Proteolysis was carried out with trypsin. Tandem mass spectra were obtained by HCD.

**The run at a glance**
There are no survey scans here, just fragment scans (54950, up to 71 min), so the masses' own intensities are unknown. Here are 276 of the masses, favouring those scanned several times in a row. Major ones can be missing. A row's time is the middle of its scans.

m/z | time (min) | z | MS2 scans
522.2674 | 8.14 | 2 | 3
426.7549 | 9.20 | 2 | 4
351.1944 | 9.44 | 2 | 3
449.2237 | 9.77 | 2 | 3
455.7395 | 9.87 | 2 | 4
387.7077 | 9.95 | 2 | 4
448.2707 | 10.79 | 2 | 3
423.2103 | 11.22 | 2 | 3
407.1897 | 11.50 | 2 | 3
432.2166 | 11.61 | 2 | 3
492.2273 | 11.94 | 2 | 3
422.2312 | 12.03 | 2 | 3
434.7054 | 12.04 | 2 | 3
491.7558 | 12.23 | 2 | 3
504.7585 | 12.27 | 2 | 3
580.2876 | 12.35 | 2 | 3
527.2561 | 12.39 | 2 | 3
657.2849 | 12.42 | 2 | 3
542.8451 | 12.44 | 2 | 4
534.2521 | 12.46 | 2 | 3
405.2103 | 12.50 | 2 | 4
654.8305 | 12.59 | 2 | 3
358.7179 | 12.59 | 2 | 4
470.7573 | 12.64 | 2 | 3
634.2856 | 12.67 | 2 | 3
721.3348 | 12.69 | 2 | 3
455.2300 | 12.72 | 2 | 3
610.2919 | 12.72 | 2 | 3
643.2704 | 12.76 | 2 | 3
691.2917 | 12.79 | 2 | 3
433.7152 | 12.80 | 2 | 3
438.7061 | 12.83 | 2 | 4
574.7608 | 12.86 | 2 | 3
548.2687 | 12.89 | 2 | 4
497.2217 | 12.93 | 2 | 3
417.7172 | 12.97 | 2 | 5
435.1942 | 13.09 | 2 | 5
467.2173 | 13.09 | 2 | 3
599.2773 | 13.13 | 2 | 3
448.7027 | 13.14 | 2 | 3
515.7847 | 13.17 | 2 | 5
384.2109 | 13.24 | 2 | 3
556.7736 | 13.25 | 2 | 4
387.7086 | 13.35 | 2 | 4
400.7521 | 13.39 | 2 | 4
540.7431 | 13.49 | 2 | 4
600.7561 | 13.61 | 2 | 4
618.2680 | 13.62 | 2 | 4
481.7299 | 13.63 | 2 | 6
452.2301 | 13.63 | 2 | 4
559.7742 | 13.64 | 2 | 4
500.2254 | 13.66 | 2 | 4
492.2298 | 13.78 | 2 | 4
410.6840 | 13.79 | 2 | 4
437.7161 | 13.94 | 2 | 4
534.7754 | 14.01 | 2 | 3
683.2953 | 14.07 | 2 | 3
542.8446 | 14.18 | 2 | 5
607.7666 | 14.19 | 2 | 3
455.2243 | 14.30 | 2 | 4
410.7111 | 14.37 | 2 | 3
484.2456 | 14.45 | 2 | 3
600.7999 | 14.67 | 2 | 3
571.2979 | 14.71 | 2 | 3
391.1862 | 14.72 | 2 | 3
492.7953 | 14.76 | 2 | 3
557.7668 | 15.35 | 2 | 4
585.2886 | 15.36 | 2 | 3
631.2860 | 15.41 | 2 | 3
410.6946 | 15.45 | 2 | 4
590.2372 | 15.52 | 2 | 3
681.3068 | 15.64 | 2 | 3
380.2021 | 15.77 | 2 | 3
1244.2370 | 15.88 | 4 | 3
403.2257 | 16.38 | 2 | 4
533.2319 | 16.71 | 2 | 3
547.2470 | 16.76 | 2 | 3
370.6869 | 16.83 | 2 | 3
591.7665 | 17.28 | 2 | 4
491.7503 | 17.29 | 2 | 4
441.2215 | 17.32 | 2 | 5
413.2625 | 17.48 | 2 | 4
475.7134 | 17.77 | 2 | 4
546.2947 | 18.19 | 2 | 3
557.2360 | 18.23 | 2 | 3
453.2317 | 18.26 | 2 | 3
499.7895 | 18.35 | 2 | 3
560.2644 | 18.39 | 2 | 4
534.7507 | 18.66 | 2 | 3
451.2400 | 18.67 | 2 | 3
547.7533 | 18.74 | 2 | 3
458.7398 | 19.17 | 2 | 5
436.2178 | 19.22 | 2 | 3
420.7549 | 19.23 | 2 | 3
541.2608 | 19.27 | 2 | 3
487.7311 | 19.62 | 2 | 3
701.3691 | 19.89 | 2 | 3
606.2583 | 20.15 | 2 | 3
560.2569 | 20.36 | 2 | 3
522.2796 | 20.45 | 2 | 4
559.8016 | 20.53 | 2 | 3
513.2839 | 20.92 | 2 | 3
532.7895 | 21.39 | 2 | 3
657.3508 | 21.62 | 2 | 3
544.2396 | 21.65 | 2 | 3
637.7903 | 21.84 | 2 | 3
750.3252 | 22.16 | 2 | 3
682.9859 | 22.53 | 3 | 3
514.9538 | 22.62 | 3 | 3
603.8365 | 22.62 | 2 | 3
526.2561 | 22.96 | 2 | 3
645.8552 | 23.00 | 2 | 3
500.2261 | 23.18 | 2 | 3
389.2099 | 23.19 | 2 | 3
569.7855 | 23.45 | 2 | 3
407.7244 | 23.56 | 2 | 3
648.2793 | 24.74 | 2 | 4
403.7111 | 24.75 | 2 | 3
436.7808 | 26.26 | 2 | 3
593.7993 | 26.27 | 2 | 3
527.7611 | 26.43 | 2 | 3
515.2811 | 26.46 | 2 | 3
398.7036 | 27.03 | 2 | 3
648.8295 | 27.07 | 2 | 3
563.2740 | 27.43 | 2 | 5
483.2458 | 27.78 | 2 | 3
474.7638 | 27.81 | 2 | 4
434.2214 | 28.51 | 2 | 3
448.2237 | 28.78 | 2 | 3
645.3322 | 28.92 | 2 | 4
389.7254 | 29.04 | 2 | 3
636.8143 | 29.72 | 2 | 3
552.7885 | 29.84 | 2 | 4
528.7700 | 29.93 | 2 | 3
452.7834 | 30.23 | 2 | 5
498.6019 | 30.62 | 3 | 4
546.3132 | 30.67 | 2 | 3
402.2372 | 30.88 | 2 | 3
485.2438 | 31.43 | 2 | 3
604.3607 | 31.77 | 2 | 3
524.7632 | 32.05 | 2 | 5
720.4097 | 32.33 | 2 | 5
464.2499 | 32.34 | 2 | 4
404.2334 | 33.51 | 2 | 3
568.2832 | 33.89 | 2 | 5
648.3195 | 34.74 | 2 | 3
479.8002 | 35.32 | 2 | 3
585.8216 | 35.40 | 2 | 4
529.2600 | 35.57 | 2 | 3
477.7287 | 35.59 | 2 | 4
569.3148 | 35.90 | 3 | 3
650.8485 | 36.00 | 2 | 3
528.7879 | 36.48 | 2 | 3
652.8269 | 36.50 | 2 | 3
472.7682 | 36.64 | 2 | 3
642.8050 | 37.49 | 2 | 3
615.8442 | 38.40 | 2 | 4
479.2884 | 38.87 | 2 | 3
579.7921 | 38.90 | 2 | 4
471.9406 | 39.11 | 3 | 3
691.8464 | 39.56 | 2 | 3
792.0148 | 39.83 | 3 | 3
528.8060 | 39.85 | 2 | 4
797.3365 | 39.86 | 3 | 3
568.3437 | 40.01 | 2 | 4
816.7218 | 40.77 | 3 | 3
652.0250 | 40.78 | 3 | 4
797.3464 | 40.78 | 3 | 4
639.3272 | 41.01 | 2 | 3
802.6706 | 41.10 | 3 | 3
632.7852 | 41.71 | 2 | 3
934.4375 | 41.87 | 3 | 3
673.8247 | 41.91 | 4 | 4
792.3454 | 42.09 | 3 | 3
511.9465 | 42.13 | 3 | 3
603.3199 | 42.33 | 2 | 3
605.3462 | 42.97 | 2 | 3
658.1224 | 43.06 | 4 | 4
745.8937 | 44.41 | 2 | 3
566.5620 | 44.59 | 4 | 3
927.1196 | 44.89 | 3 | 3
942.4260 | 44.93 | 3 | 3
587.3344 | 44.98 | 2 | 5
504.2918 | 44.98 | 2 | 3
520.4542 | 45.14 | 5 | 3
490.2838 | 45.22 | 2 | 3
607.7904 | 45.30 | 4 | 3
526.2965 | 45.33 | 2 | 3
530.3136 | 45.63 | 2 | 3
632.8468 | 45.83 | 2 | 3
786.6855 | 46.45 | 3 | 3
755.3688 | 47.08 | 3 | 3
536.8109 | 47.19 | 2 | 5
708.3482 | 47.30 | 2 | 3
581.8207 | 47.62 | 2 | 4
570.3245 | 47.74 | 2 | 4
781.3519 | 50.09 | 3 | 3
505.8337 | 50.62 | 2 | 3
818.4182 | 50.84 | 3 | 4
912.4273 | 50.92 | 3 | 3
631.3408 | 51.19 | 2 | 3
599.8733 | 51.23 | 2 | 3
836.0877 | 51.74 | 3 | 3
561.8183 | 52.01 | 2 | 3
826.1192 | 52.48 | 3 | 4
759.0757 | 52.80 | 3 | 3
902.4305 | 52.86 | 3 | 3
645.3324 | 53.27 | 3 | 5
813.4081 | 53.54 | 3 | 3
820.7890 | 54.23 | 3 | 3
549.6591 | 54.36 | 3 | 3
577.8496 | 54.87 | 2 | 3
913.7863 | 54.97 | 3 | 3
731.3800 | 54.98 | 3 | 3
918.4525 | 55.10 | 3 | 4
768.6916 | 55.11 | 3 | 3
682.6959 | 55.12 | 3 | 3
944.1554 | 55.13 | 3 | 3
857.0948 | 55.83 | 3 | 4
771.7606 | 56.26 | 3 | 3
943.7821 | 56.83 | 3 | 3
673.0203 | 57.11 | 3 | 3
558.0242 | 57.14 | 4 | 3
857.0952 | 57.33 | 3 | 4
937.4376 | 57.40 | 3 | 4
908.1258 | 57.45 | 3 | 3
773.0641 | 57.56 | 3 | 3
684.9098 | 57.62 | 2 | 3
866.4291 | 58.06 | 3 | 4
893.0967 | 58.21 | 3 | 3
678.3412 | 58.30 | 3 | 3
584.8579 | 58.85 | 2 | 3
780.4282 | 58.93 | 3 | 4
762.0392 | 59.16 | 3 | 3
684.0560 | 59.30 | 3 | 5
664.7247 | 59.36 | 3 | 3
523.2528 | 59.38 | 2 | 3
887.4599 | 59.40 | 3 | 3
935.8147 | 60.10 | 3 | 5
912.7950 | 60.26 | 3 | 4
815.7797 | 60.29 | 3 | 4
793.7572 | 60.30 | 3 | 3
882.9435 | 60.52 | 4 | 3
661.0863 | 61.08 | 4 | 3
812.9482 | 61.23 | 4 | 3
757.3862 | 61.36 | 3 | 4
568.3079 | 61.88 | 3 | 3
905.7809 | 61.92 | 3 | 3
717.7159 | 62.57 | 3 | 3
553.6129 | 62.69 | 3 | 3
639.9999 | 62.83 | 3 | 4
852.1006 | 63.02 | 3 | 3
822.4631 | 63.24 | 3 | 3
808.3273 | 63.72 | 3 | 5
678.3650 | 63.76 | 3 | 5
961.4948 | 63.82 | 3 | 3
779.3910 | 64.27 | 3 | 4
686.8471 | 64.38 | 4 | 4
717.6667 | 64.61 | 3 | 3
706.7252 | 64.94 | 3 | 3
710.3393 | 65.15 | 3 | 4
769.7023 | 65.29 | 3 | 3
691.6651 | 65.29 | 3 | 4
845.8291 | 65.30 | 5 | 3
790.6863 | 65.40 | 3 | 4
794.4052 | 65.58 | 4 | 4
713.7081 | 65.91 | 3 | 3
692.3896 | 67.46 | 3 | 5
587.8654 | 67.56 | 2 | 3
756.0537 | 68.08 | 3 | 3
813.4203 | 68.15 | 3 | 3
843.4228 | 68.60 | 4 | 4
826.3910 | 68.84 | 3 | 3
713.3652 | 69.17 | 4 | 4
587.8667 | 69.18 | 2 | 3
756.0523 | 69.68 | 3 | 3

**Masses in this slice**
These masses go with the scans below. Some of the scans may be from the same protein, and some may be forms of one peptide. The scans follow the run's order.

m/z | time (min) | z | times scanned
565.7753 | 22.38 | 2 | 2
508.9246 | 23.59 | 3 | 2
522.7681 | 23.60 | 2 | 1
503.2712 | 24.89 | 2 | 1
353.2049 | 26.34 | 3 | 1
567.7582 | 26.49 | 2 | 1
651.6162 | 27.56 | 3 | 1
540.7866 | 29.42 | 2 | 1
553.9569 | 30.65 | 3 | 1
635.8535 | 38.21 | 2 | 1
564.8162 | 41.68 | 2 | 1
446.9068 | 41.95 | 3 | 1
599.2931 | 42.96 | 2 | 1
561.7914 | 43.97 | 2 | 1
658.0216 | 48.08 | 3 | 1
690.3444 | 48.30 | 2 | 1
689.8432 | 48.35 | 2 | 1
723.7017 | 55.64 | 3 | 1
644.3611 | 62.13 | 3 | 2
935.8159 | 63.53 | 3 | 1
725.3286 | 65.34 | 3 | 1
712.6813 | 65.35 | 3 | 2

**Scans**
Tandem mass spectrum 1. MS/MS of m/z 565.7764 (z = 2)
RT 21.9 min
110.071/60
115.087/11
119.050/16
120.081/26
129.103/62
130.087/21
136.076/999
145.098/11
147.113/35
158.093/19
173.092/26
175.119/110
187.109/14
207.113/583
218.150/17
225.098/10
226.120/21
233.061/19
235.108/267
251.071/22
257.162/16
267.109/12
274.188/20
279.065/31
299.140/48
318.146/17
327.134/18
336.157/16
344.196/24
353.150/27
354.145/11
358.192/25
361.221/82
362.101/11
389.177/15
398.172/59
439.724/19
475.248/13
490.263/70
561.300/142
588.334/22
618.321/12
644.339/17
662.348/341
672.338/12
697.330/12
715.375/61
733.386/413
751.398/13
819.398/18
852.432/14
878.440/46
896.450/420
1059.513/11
Matches:
- AYYATAESVR, 0.99
Fragment annotation: 136.076 [immonium Y], 207.113 [a2], 896.450 [y8], 733.386 [y7], 662.348 [y6], 235.108 [b2], 561.300 [y5], 175.119 [y1], 361.221 [y3], 490.263 [y4], 715.375 [y7-18], 398.172 [b3], 299.140 [internal YY-28], 878.440 [y8-18], 173.092 [internal AT], 358.192 [y7-18(2+)], 344.196 [y3-17], 274.188 [y2], 439.724 [y8-18(2+)], 158.093 [y1-17], 327.134 [internal YY], 644.339 [y6-18], 318.146 [internal YAT-18], 257.162 [y2-17], 336.157 [internal YAT], 187.109 [internal SV], 1059.513 [y9], 145.098 [internal AT-28]

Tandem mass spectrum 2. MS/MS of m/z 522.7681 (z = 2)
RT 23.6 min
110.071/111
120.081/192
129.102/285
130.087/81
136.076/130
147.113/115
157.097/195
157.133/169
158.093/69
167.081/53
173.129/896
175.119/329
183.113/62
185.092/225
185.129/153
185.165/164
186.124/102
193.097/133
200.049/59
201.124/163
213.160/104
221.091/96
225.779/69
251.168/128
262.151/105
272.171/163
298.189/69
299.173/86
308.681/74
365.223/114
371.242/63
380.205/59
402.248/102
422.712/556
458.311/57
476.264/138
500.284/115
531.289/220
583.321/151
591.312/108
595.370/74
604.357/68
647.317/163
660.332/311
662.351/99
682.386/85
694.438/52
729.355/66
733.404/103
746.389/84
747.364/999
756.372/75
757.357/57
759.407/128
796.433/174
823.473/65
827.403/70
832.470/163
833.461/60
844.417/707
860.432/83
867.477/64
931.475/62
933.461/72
Matches:
- SLPSEELNR, 0.50
- SIPSEELNR, 0.50
Mass alone cannot separate the I and L versions.
Fragment annotation (first sequence): 747.364 [y6], 173.129 [a2], 844.417 [y7], 422.712 [y7(2+)], 175.119 [y1], 660.332 [y5], 185.092 [internal PS], 531.289 [y4], 157.097 [internal PS-28], 201.124 [b2], 402.248 [y3], 756.372 [b7], 158.093 [y1-17], 729.355 [y6-18], 183.113 [b2-18], 167.081 [internal PS-18]

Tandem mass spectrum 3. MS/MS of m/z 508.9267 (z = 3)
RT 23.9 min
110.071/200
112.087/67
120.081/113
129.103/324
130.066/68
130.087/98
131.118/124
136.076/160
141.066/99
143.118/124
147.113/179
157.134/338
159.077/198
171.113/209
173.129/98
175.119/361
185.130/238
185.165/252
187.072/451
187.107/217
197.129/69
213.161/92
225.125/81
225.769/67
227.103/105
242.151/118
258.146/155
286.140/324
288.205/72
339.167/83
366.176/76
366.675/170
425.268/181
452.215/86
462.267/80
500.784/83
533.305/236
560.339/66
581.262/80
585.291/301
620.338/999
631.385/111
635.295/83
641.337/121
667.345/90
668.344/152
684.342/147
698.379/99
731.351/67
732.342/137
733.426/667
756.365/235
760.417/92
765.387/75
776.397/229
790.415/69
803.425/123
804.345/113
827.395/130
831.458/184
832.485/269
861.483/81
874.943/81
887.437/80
Matches:
- RQWNLADSEHLR, 0.99
Fragment annotation: 175.119 [y1], 585.291 [b4], 756.365 [y6], 110.071 [immonium H], 425.268 [y3], 827.395 [y7], 641.337 [y5], 698.379 [b5], 288.205 [y2], 112.087 [immonium R-17]
Probably co-isolated: GEVLSATVSR, charge 2, m/z 509.78; its peaks: 187.072 [b2], 286.140 [b3], 462.267 [y4], 533.305 [y5], 620.338 [y6], 733.426 [y7], 832.485 [y8]

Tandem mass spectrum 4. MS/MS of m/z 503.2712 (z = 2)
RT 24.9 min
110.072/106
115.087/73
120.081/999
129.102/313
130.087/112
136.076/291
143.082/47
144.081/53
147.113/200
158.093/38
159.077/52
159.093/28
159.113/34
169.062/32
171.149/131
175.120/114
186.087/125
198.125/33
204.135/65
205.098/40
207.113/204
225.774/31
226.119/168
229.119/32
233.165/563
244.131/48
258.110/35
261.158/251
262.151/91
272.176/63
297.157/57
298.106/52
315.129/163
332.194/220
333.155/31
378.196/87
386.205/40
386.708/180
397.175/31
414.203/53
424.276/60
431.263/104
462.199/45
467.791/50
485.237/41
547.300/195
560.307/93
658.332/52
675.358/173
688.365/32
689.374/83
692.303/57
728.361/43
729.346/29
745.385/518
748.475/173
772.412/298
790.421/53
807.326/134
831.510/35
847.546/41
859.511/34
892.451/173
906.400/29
Matches:
- LFGQEVANK, 0.99
Fragment annotation: 120.081 [immonium F], 233.165 [a2], 745.385 [b7], 129.102 [y1-18], 261.158 [b2], 332.194 [y3], 147.113 [y1], 892.451 [y8], 315.129 [internal GQE], 186.087 [internal GQ], 130.087 [y1-17], 431.263 [y4], 560.307 [y5], 414.203 [internal GQEV], 244.131 [y2-17], 462.199 [internal FGQE], 728.361 [b7-17], 205.098 [internal FG], 158.093 [internal GQ-28], 258.110 [internal QE], 229.119 [internal EV], 688.365 [y6], 333.155 [internal FGQ]

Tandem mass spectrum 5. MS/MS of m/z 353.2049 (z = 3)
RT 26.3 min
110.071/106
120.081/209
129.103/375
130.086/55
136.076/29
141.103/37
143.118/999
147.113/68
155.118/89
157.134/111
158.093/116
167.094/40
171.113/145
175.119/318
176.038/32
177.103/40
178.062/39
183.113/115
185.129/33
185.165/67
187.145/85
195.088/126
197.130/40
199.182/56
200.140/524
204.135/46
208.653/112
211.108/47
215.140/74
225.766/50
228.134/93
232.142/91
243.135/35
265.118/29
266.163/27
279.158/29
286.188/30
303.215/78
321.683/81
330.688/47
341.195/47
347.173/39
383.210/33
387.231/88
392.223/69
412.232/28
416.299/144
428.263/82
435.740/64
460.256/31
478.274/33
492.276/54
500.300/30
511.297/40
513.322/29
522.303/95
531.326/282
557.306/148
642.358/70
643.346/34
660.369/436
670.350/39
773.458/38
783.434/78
Matches:
- GLNLEDIKR, 0.99
Fragment annotation: 143.118 [a2], 200.140 [y3-17(2+)], 660.369 [y5], 175.119 [y1], 531.326 [y4], 171.113 [b2], 416.299 [y3], 158.093 [y1-17], 208.653 [y3(2+)], 228.134 [internal LN], 387.231 [y6(2+)], 321.683 [y5-18(2+)], 303.215 [y2], 215.140 [internal LE-28], 642.358 [y5-18], 435.740 [y7-17(2+)], 492.276 [y8-17(2+)], 330.688 [y5(2+)], 773.458 [y6], 243.135 [internal LE], 643.346 [y5-17], 286.188 [y2-17]

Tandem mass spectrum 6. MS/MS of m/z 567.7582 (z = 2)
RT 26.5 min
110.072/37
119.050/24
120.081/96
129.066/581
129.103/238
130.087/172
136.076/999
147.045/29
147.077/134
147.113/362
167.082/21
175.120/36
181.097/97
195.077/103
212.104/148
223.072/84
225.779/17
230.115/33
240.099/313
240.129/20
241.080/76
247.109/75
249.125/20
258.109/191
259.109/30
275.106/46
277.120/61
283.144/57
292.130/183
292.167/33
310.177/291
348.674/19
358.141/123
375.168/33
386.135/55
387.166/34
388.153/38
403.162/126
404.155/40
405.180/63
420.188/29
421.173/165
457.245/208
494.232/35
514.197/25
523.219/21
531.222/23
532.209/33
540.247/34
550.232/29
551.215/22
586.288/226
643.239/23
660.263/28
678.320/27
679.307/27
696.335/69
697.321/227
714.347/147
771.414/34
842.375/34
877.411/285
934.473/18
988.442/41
Matches:
- EQYQEFYK, 0.99
Fragment annotation: 136.076 [immonium Y], 147.113 [y1], 240.099 [b2-18], 310.177 [y2], 877.411 [y6], 129.103 [y1-18], 697.321 [y5-17], 586.288 [y4], 457.245 [y3], 258.109 [b2], 292.130 [internal QY], 130.087 [y1-17], 421.173 [b3], 714.347 [y5], 403.162 [b3-18], 120.081 [immonium F], 241.080 [b2-17], 696.335 [y5-18], 405.180 [internal QEF], 277.120 [internal EF], 988.442 [y7-17], 494.232 [y7-18(2+)], 387.166 [internal QEF-18], 292.167 [y2-18], 532.209 [b4-17], 230.115 [a2], 259.109 [internal EF-18], 420.188 [internal QYQ], 660.263 [b5-18], 531.222 [b4-18], 249.125 [internal EF-28], 348.674 [y5-18(2+)]

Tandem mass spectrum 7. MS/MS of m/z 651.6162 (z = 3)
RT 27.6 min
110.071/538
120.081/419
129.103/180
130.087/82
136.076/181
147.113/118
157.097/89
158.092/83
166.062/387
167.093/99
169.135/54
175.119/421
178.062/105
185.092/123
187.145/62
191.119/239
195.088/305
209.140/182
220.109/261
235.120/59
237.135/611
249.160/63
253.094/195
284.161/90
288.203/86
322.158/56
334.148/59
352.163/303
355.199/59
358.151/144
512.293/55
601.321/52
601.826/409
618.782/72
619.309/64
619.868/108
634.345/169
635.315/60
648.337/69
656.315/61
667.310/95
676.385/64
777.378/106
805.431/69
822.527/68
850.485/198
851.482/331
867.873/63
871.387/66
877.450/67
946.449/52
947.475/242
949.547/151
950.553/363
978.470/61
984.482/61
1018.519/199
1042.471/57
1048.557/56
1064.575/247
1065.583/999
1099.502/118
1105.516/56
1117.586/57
Matches:
- AFDDGNPHDIDEDLHSR, 0.95
Fragment annotation: 110.071 [immonium H], 175.119 [y1], 120.081 [immonium F], 191.119 [a2], 1099.502 [y9], 667.310 [y11(2+)], 158.092 [y1-17], 618.782 [y10(2+)], 871.387 [y7], 867.873 [y15(2+)], 984.482 [y8], 512.293 [y4]

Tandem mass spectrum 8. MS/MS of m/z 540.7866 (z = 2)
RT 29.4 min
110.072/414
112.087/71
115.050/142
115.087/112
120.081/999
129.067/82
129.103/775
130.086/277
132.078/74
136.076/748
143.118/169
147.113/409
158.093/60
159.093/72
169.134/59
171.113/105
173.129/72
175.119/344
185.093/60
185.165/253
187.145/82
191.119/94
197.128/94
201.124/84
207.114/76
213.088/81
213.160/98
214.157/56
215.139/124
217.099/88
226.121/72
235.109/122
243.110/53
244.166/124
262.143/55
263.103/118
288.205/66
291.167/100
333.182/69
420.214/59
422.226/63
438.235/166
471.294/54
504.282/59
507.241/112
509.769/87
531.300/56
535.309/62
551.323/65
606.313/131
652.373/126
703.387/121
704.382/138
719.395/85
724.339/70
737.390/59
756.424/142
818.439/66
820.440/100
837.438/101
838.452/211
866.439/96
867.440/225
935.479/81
Matches:
- GGQSVTIFGSK, 0.99
Fragment annotation: 120.081 [immonium F], 129.103 [y1-18], 147.113 [y1], 130.086 [y1-17], 438.235 [y4], 115.050 [b2], 652.373 [y6], 291.167 [y3], 551.323 [y5], 243.110 [b3]

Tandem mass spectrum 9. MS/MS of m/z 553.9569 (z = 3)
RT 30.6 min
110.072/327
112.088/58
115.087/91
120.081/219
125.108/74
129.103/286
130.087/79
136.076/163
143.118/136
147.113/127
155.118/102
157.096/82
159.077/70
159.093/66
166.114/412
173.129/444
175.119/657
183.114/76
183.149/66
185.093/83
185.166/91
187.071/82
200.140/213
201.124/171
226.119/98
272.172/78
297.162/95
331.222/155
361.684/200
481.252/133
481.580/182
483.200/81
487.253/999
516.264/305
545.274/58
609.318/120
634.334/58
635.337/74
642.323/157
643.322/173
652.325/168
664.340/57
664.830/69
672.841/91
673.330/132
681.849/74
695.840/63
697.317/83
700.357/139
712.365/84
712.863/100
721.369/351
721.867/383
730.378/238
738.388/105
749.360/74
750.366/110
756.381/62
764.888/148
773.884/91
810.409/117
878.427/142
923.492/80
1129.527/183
Matches:
- LSPQQLRDEFDRR, 0.99
Fragment annotation: 487.253 [y11(3+)], 175.119 [y1], 173.129 [a2], 166.114 [y2(2+)], 721.867 [y11-17(2+)], 721.369 [y11-18(2+)], 516.264 [y12(3+)], 730.378 [y11(2+)], 120.081 [immonium F], 361.684 [y5(2+)], 201.124 [b2], 331.222 [y2], 764.888 [y12-18(2+)], 673.330 [y10-17(2+)], 738.388 [internal PQQLRD], 297.162 [y4(2+)], 672.841 [y10-18(2+)], 773.884 [y12(2+)], 183.114 [b2-18], 681.849 [y10(2+)], 545.274 [y8-17(2+)], 112.088 [immonium R-17]

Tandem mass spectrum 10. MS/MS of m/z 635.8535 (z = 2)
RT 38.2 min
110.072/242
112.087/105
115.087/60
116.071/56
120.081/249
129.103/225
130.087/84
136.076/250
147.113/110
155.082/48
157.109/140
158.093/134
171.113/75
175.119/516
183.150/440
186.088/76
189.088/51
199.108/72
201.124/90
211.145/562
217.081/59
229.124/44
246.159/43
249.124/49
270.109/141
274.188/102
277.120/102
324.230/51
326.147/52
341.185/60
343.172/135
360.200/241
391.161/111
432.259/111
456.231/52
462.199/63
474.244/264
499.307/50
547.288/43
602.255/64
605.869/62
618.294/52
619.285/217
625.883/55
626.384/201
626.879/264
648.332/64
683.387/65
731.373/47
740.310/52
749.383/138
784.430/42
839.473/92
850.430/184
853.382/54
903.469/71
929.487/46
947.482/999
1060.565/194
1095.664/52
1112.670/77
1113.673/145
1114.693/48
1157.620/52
Matches:
- LPLPTTTDVASR, 0.99
Fragment annotation: 947.482 [y9], 211.145 [b2], 175.119 [y1], 183.150 [a2], 474.244 [y9(2+)], 1060.565 [y10], 850.430 [y8], 157.109 [y1-18], 749.383 [y7], 158.093 [y1-17], 432.259 [y4], 112.087 [immonium R-17], 171.113 [internal VA], 199.108 [internal PT], 648.332 [y6], 217.081 [internal TD], 1157.620 [y11], 324.230 [b3], 189.088 [internal TD-28], 731.373 [y7-18], 547.288 [y5]

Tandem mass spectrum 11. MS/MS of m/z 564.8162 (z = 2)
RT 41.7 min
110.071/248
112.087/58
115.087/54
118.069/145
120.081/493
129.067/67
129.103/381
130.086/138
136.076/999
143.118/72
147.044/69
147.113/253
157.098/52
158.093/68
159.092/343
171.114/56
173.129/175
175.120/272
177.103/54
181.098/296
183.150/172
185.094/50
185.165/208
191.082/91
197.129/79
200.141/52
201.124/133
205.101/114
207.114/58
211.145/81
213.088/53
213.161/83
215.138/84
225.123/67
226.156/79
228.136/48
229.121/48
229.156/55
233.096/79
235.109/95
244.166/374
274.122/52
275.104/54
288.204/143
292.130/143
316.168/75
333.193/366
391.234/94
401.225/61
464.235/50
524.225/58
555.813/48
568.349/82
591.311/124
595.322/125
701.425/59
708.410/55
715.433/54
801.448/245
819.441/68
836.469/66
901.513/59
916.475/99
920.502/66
Matches:
- LVDPITSDLR, 0.98
Fragment annotation: 175.120 [y1], 801.448 [y7], 185.165 [a2], 288.204 [y2], 591.311 [y5], 916.475 [y8], 213.161 [b2], 158.093 [y1-17], 401.225 [y7(2+)], 112.087 [immonium R-17], 555.813 [precursor-18(2+)]

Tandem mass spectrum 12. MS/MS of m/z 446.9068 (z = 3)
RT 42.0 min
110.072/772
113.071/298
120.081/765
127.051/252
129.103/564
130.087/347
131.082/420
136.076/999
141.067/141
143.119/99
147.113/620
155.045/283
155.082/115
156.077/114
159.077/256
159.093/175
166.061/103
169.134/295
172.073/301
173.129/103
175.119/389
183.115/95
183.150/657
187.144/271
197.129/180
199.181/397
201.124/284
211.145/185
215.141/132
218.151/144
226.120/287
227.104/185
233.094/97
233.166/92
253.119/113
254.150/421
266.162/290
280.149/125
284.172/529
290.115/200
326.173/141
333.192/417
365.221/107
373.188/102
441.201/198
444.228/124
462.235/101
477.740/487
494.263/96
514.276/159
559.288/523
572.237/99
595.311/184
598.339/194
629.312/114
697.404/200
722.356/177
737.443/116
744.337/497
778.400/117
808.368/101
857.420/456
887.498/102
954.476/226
Matches:
- GTIIPLDDMVHK, 0.99
Fragment annotation: 110.072 [immonium H], 147.113 [y1], 129.103 [y1-18], 284.172 [y2], 744.337 [y6], 477.740 [y8(2+)], 857.420 [y7], 254.150 [b3-18], 131.082 [a2], 130.087 [y1-17], 266.162 [y2-18], 159.077 [b2], 954.476 [y8], 441.201 [internal PLDD], 326.173 [internal PLD], 141.067 [b2-18], 629.312 [y5], 572.237 [internal PLDDM]

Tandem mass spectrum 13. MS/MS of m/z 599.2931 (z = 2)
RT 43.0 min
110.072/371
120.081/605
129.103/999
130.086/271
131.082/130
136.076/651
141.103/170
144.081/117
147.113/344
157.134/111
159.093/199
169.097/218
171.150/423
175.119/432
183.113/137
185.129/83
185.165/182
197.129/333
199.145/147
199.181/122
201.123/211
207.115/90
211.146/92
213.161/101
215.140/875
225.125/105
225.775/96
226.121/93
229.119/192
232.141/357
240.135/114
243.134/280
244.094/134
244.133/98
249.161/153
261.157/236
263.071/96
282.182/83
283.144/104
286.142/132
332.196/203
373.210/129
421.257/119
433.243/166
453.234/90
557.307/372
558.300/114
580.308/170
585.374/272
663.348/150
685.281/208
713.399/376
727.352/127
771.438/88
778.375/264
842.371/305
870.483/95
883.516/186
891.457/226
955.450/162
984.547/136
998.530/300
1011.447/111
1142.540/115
Matches:
- ELLDM(ox)FTANK, 0.99
Fragment annotation: 129.103 [y1-18], 215.140 [a2], 120.081 [immonium F], 147.113 [y1], 842.371 [y7], 243.134 [b2], 130.086 [y1-17], 778.375 [y7-64], 261.157 [y2], 891.457 [y8-64], 332.196 [y3], 580.308 [y5], 433.243 [y4], 955.450 [y8], 663.348 [y6-64], 727.352 [y6], 225.125 [b2-18], 244.133 [y2-17], 453.234 [b4-18]

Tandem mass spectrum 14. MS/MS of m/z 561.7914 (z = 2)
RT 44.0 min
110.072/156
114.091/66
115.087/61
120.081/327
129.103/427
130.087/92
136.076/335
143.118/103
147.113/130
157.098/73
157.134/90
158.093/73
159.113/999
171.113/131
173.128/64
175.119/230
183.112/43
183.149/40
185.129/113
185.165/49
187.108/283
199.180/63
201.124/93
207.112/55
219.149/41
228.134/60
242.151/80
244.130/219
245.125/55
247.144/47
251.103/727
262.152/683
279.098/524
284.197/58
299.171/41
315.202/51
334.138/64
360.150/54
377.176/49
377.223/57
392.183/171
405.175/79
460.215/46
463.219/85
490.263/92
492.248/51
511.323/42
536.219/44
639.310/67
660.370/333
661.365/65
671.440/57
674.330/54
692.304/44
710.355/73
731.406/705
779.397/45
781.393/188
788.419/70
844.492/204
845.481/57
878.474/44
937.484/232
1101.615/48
Matches:
- DYIAVAIDSR, 0.99
Fragment annotation: 251.103 [a2], 731.406 [y7], 262.152 [y2], 279.098 [b2], 136.076 [immonium Y], 660.370 [y6], 175.119 [y1], 844.492 [y8], 392.183 [b3], 171.113 [internal AV], 185.129 [internal IA], 143.118 [internal AV-28], 490.263 [y4], 157.134 [internal IA-28], 463.219 [b4], 242.151 [internal AVA], 158.093 [y1-17], 284.197 [internal IAV], 245.125 [y2-17], 360.150 [y3-17], 377.176 [y3]

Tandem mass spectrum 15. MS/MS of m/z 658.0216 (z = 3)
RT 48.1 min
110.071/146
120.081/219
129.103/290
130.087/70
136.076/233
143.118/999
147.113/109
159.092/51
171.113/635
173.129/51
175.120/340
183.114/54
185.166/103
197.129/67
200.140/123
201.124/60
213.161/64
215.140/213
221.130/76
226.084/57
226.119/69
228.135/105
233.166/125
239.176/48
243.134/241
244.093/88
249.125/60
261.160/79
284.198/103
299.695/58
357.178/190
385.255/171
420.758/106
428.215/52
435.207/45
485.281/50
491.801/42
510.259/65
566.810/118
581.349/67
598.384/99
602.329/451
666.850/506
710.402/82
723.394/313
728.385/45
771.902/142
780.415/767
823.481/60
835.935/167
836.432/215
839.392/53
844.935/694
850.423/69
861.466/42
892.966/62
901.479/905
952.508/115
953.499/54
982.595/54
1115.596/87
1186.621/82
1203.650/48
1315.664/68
Matches:
- AVIENLEAYELEGRPLR, 0.50
- AVLENLEAYELEGRPLR, 0.50
Mass alone cannot separate the I and L versions.
Fragment annotation (first sequence): 143.118 [a2], 901.479 [y15(2+)], 780.415 [y13(2+)], 844.935 [y14(2+)], 171.113 [b2], 666.850 [y11(2+)], 602.329 [y10(2+)], 175.120 [y1], 723.394 [y12(2+)], 243.134 [internal IE], 136.076 [immonium Y], 836.432 [y14-18(2+) 13C], 215.140 [internal IE-28], 357.178 [internal IEN], 385.255 [y3], 835.935 [y14-18(2+)], 771.902 [y13-17(2+)], 200.140 [internal NL-28], 566.810 [y9(2+)], 420.758 [y7(2+)], 228.135 [internal NL], 284.198 [b3], 185.166 [internal VI-28], 598.384 [y5], 244.093 [internal EN], 1115.596 [y9-17], 710.402 [y6-17], 1186.621 [y10-17], 1315.664 [y11-17], 581.349 [y5-17], 510.259 [b5-17], 213.161 [internal VI], 892.966 [y15-17(2+)], 823.481 [y7-17], 299.695 [y5(2+)], 226.084 [internal EN-18], 428.215 [internal NLEA], 485.281 [y8(2+)], 1203.650 [y10]

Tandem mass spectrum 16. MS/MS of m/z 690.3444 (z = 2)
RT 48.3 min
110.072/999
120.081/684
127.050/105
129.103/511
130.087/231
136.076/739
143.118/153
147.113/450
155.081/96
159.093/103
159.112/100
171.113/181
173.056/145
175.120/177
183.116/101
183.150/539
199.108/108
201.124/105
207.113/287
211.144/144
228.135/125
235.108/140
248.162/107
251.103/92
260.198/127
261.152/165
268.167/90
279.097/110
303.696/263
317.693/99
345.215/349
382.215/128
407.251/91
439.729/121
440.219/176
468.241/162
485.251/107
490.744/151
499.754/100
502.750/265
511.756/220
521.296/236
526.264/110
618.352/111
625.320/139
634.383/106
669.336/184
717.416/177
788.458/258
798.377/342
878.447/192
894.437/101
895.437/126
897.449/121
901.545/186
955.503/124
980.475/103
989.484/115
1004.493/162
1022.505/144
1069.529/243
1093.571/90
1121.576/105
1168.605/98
Matches:
- SFLHWTFDPTK at M+1, 0.65
Fragment annotation: 110.072 [immonium H], 120.081 [immonium F], 129.103 [y1-18], 147.113 [y1], 345.215 [y3], 207.113 [a2], 130.087 [y1-17], 235.108 [b2], 895.437 [y7 13C], 485.251 [b4], 248.162 [y2], 159.093 [immonium W], 894.437 [y7]

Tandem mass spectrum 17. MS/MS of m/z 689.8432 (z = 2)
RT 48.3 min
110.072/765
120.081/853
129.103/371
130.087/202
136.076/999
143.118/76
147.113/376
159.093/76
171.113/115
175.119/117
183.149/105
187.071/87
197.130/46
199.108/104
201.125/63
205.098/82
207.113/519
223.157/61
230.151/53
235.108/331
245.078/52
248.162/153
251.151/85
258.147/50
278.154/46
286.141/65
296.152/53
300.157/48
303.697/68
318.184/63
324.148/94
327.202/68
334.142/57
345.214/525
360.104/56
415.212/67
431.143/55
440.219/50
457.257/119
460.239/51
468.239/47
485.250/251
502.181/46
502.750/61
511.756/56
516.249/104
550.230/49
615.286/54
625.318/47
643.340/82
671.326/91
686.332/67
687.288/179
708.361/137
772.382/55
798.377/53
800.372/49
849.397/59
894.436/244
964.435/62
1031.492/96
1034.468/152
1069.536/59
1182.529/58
Matches:
- SFLHWTFDPTK, 0.99
Fragment annotation: 120.081 [immonium F], 110.072 [immonium H], 345.214 [y3], 207.113 [a2], 147.113 [y1], 129.103 [y1-18], 235.108 [b2], 485.250 [b4], 894.436 [y7], 130.087 [y1-17], 248.162 [y2], 1034.468 [b8], 708.361 [y6], 457.257 [a4], 171.113 [internal PT-28], 199.108 [internal PT], 516.249 [y8(2+)], 1031.492 [y8], 324.148 [internal HW], 671.326 [b5], 251.151 [internal LH], 643.340 [a5], 159.093 [immonium W], 327.202 [y3-18], 223.157 [internal LH-28], 772.382 [b6], 296.152 [internal HW-28], 230.151 [y2-18], 460.239 [y4], 550.230 [internal WTFD]
Probably co-isolated: YAADEDAFFADYAEAHMK, charge 3, m/z 688.96; its peaks: 278.154 [y2], 415.212 [y3], 686.332 [y6], 849.397 [y7], 1182.529 [y10]

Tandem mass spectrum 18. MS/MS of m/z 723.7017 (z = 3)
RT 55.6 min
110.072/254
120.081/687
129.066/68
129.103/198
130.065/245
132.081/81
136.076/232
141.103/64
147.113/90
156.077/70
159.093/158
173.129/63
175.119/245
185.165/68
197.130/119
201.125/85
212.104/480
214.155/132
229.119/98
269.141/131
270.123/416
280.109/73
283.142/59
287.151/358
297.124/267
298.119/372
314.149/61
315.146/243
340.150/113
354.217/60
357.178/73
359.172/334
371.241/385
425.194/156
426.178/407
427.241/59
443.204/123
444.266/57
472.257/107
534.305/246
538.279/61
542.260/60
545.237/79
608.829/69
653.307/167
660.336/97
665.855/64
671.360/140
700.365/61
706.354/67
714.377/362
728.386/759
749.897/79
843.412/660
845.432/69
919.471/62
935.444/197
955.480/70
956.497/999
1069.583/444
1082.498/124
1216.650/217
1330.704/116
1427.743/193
Matches:
- QWQIDAPNFIIDGHYPVR, 0.99
Fragment annotation: 956.497 [y8], 728.386 [y6], 120.081 [immonium F], 843.412 [y7], 212.104 [internal PN], 1069.583 [y9], 426.178 [b3-17], 371.241 [y3], 298.119 [b2-17], 714.377 [y12(2+)], 287.151 [a2], 359.172 [internal PNF], 110.072 [immonium H], 534.305 [y4], 175.119 [y1], 315.146 [b2], 136.076 [immonium Y], 1216.650 [y10], 935.444 [b8-18], 1427.743 [y12], 653.307 [b5-18], 159.093 [immonium W], 425.194 [b3-18], 671.360 [y5], 1082.498 [b9-18], 443.204 [b3], 197.130 [internal PV], 1330.704 [y11], 472.257 [internal PNFI], 229.119 [internal ID], 201.125 [internal ID-28], 749.897 [y13(2+)], 357.178 [internal QID], 608.829 [y10(2+)], 665.855 [y11(2+)], 919.471 [y16-17(2+)], 538.279 [b4-18], 700.365 [internal PNFIID], 354.217 [y3-17], 283.142 [internal APN]

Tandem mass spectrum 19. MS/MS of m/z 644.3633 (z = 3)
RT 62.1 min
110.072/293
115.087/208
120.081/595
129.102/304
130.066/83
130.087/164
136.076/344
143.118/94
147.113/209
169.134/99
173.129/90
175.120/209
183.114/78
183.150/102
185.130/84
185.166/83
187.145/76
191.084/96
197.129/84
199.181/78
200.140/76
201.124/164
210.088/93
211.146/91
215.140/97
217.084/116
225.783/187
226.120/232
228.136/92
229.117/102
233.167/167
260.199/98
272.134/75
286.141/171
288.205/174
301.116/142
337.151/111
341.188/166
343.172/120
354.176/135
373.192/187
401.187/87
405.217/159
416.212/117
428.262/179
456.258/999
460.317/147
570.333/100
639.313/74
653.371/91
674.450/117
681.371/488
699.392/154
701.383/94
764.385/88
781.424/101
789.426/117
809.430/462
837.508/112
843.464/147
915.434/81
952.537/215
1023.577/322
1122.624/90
Matches:
- DRALPQQVADYTLSLLK, 0.75
Fragment annotation: 456.258 [b4], 681.371 [b6], 809.430 [b7], 136.076 [immonium Y], 1023.577 [y9], 129.102 [y1-18], 226.120 [internal PQ], 952.537 [y8], 147.113 [y1], 428.262 [a4], 286.141 [internal VAD], 341.188 [b6(2+)], 130.087 [y1-17], 201.124 [internal LS], 405.217 [b7(2+)], 460.317 [y4], 354.176 [internal PQQ], 343.172 [b3], 674.450 [y6], 837.508 [y7], 183.150 [internal LP-28], 260.199 [y2], 215.140 [internal TL], 228.136 [internal QV], 211.146 [internal LP], 653.371 [a6], 173.129 [internal LS-28], 197.129 [internal TL-18], 185.130 [internal AL], 183.114 [internal LS-18], 187.145 [y3(2+)], 200.140 [internal QV-28], 272.134 [b2], 639.313 [internal PQQVAD]

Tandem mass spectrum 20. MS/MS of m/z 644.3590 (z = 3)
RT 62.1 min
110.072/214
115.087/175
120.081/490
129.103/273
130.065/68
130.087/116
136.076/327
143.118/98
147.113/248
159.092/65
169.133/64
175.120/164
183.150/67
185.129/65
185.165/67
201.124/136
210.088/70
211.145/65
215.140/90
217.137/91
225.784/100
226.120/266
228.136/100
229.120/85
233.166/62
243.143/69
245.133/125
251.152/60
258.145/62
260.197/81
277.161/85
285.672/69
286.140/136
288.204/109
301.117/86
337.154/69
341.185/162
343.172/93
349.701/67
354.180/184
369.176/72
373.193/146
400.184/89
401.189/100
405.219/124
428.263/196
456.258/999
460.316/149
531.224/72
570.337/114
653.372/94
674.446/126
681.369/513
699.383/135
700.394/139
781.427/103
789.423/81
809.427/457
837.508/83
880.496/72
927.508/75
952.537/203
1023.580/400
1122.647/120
Matches:
- DRALPQQVADYTLSLLK, 0.75
Fragment annotation: 456.258 [b4], 681.369 [b6], 809.427 [b7], 1023.580 [y9], 136.076 [immonium Y], 129.103 [y1-18], 226.120 [internal PQ], 147.113 [y1], 952.537 [y8], 428.263 [a4], 354.180 [internal PQQ], 341.185 [b6(2+)], 460.316 [y4], 286.140 [internal VAD], 201.124 [internal LS], 674.446 [y6], 405.219 [b7(2+)], 1122.647 [y10], 130.087 [y1-17], 228.136 [internal QV], 653.372 [a6], 343.172 [b3], 215.140 [internal TL], 277.161 [b5(2+)], 837.508 [y7], 260.197 [y2], 183.150 [internal LP-28], 185.129 [internal AL], 211.145 [internal LP]

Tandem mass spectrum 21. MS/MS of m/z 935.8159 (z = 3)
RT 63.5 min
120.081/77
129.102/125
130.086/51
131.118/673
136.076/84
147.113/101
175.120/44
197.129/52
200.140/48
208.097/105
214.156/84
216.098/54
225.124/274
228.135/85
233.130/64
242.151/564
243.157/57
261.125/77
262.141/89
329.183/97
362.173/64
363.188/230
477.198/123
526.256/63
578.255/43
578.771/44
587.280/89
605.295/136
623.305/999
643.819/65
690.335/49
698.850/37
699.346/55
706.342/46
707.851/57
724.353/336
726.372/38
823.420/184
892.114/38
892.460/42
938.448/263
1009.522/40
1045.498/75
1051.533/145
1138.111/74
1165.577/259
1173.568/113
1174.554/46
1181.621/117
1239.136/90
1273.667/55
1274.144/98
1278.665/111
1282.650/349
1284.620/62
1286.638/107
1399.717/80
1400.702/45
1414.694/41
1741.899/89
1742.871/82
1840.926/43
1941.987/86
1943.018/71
Matches:
- LQSDSGTVNRVEQLLNLDVTPYTDK, 0.99
Fragment annotation: 623.305 [y5], 242.151 [b2], 1282.650 [y23(2+)], 724.353 [y6], 225.124 [b2-17], 938.448 [y8], 1165.577 [y10], 363.188 [y3], 823.420 [y7], 1051.533 [y9], 605.295 [y5-18], 129.102 [y1-18], 477.198 [internal PYTD], 1181.621 [y21(2+)], 1278.665 [y11], 1286.638 [b12], 147.113 [y1], 1274.144 [y23-17(2+)], 329.183 [b3], 1239.136 [y22(2+)], 262.141 [y2], 228.135 [internal LN], 136.076 [immonium Y], 214.156 [a2], 261.125 [internal PY], 1138.111 [y20(2+)], 643.819 [b12(2+)], 362.173 [internal TPY], 233.130 [internal PY-28], 526.256 [y4], 707.851 [b13(2+)], 699.346 [b13-18(2+) 13C], 216.098 [internal QS], 130.086 [y1-17], 200.140 [internal LN-28], 706.342 [y6-18], 1414.694 [b13], 698.850 [b13-18(2+)]

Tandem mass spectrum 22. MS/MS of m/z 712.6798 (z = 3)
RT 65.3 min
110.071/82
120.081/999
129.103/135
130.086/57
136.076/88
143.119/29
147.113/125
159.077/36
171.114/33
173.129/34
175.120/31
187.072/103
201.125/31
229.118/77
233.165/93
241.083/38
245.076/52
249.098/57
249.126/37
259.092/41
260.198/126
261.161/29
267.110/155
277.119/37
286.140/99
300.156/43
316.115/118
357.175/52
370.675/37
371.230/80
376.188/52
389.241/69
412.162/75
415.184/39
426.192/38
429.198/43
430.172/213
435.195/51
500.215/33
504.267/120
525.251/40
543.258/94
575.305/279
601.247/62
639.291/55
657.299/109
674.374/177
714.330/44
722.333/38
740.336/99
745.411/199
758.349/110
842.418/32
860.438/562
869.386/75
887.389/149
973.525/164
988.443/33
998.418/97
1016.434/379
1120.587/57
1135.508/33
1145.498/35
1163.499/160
Matches:
- EHYLNTEEFIDAVADELK, 0.90
Fragment annotation: 120.081 [immonium F], 860.438 [y8], 1016.434 [b8], 575.305 [y5], 430.172 [b3], 745.411 [y7], 674.374 [y6], 973.525 [y9], 1163.499 [b9], 267.110 [b2], 887.389 [b7], 129.103 [y1-18], 260.198 [y2], 147.113 [y1], 504.267 [y4], 316.115 [internal ADE], 758.349 [b6], 657.299 [b5], 187.072 [internal DA], 286.140 [internal DAV], 740.336 [b6-18], 998.418 [b8-18], 543.258 [b4], 233.165 [internal FI-28], 136.076 [immonium Y], 110.071 [immonium H], 371.230 [y3-18], 229.118 [internal ID], 869.386 [b7-18], 412.162 [b3-18], 389.241 [y3], 1120.587 [y10], 130.086 [y1-17], 249.098 [b2-18], 639.291 [b5-18], 376.188 [internal FID], 357.175 [internal DAVA], 245.076 [internal DE], 435.195 [b7-18(2+)], 429.198 [internal ADEL], 300.156 [internal IDA], 259.092 [internal EE], 525.251 [b4-18], 415.184 [internal VADE], 241.083 [internal EE-18], 277.119 [internal EF], 249.126 [internal EF-28], 370.675 [b6-18(2+)], 159.077 [internal DA-28], 1145.498 [b9-18], 171.114 [internal AV], 988.443 [a8], 1135.508 [a9], 201.125 [internal ID-28], 143.119 [internal AV-28], 261.161 [internal FI]

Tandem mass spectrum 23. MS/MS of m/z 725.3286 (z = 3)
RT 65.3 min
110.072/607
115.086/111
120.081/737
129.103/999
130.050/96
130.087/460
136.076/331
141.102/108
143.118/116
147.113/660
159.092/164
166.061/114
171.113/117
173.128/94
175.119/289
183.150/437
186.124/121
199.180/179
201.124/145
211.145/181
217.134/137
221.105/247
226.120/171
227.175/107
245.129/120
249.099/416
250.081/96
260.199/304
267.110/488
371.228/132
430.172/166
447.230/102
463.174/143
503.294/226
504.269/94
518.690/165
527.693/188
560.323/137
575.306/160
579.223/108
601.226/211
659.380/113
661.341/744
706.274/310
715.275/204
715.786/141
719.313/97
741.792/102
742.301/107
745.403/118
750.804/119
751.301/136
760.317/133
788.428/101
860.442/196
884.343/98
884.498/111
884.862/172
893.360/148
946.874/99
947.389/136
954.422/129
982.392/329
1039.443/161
Compared with scan 22, the neutral mass is about 37.95 Da heavier. The peaks in common include scan 22's b2, b3, y1, y2, y4, y5, y7 and y8.
Matches:
- EHYLNTEEFIDAVADELK with a potassium ion in place of a proton (+37.956 Da) (unlocalised), 0.90
Fragment annotation: 129.103 [y1-18], 120.081 [immonium F], 147.113 [y1], 110.072 [immonium H], 267.110 [b2], 130.087 [y1-17], 249.099 [b2-18], 136.076 [immonium Y], 706.274 [b11-18(2+)], 260.199 [y2], 601.226 [b9(2+)], 715.275 [b11(2+)], 860.442 [y8], 527.693 [b8(2+)], 884.862 [b15-17(2+)], 430.172 [b3], 518.690 [b8-18(2+)], 575.306 [y5], 893.360 [b15(2+)], 463.174 [b7(2+)], 751.301 [b12(2+) 13C], 371.228 [y3-18], 954.422 [y16(2+)], 750.804 [b12(2+)], 745.403 [y7], 171.113 [internal AV], 143.118 [internal AV-28], 742.301 [b12-17(2+)], 741.792 [b12-18(2+)], 719.313 [precursor-18(3+)], 504.269 [y4]

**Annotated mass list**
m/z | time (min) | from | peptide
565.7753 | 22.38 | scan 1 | AYYATAESVR
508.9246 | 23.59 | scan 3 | RQWNLADSEHLR
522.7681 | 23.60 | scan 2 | SLPSEELNR (I or L uncertain)
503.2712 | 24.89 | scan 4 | LFGQEVANK
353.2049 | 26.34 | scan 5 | GLNLEDIKR
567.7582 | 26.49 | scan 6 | EQYQEFYK
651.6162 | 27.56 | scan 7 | AFDDGNPHDIDEDLHSR
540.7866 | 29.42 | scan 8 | GGQSVTIFGSK
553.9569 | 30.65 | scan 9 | LSPQQLRDEFDRR
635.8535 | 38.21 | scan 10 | LPLPTTTDVASR
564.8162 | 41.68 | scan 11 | LVDPITSDLR
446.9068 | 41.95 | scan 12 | GTIIPLDDMVHK
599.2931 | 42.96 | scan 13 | ELLDM(ox)FTANK
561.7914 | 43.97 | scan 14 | DYIAVAIDSR
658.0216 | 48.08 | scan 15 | AVIENLEAYELEGRPLR (I or L uncertain)
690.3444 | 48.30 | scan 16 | SFLHWTFDPTK at M+1 (uncertain)
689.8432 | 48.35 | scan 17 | SFLHWTFDPTK
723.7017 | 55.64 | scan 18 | QWQIDAPNFIIDGHYPVR
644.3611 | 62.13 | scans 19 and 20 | DRALPQQVADYTLSLLK (uncertain)
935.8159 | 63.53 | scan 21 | LQSDSGTVNRVEQLLNLDVTPYTDK
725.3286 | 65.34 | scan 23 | EHYLNTEEFIDAVADELK + a potassium ion in place of a proton (+37.956 Da) (site open)
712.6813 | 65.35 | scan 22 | EHYLNTEEFIDAVADELK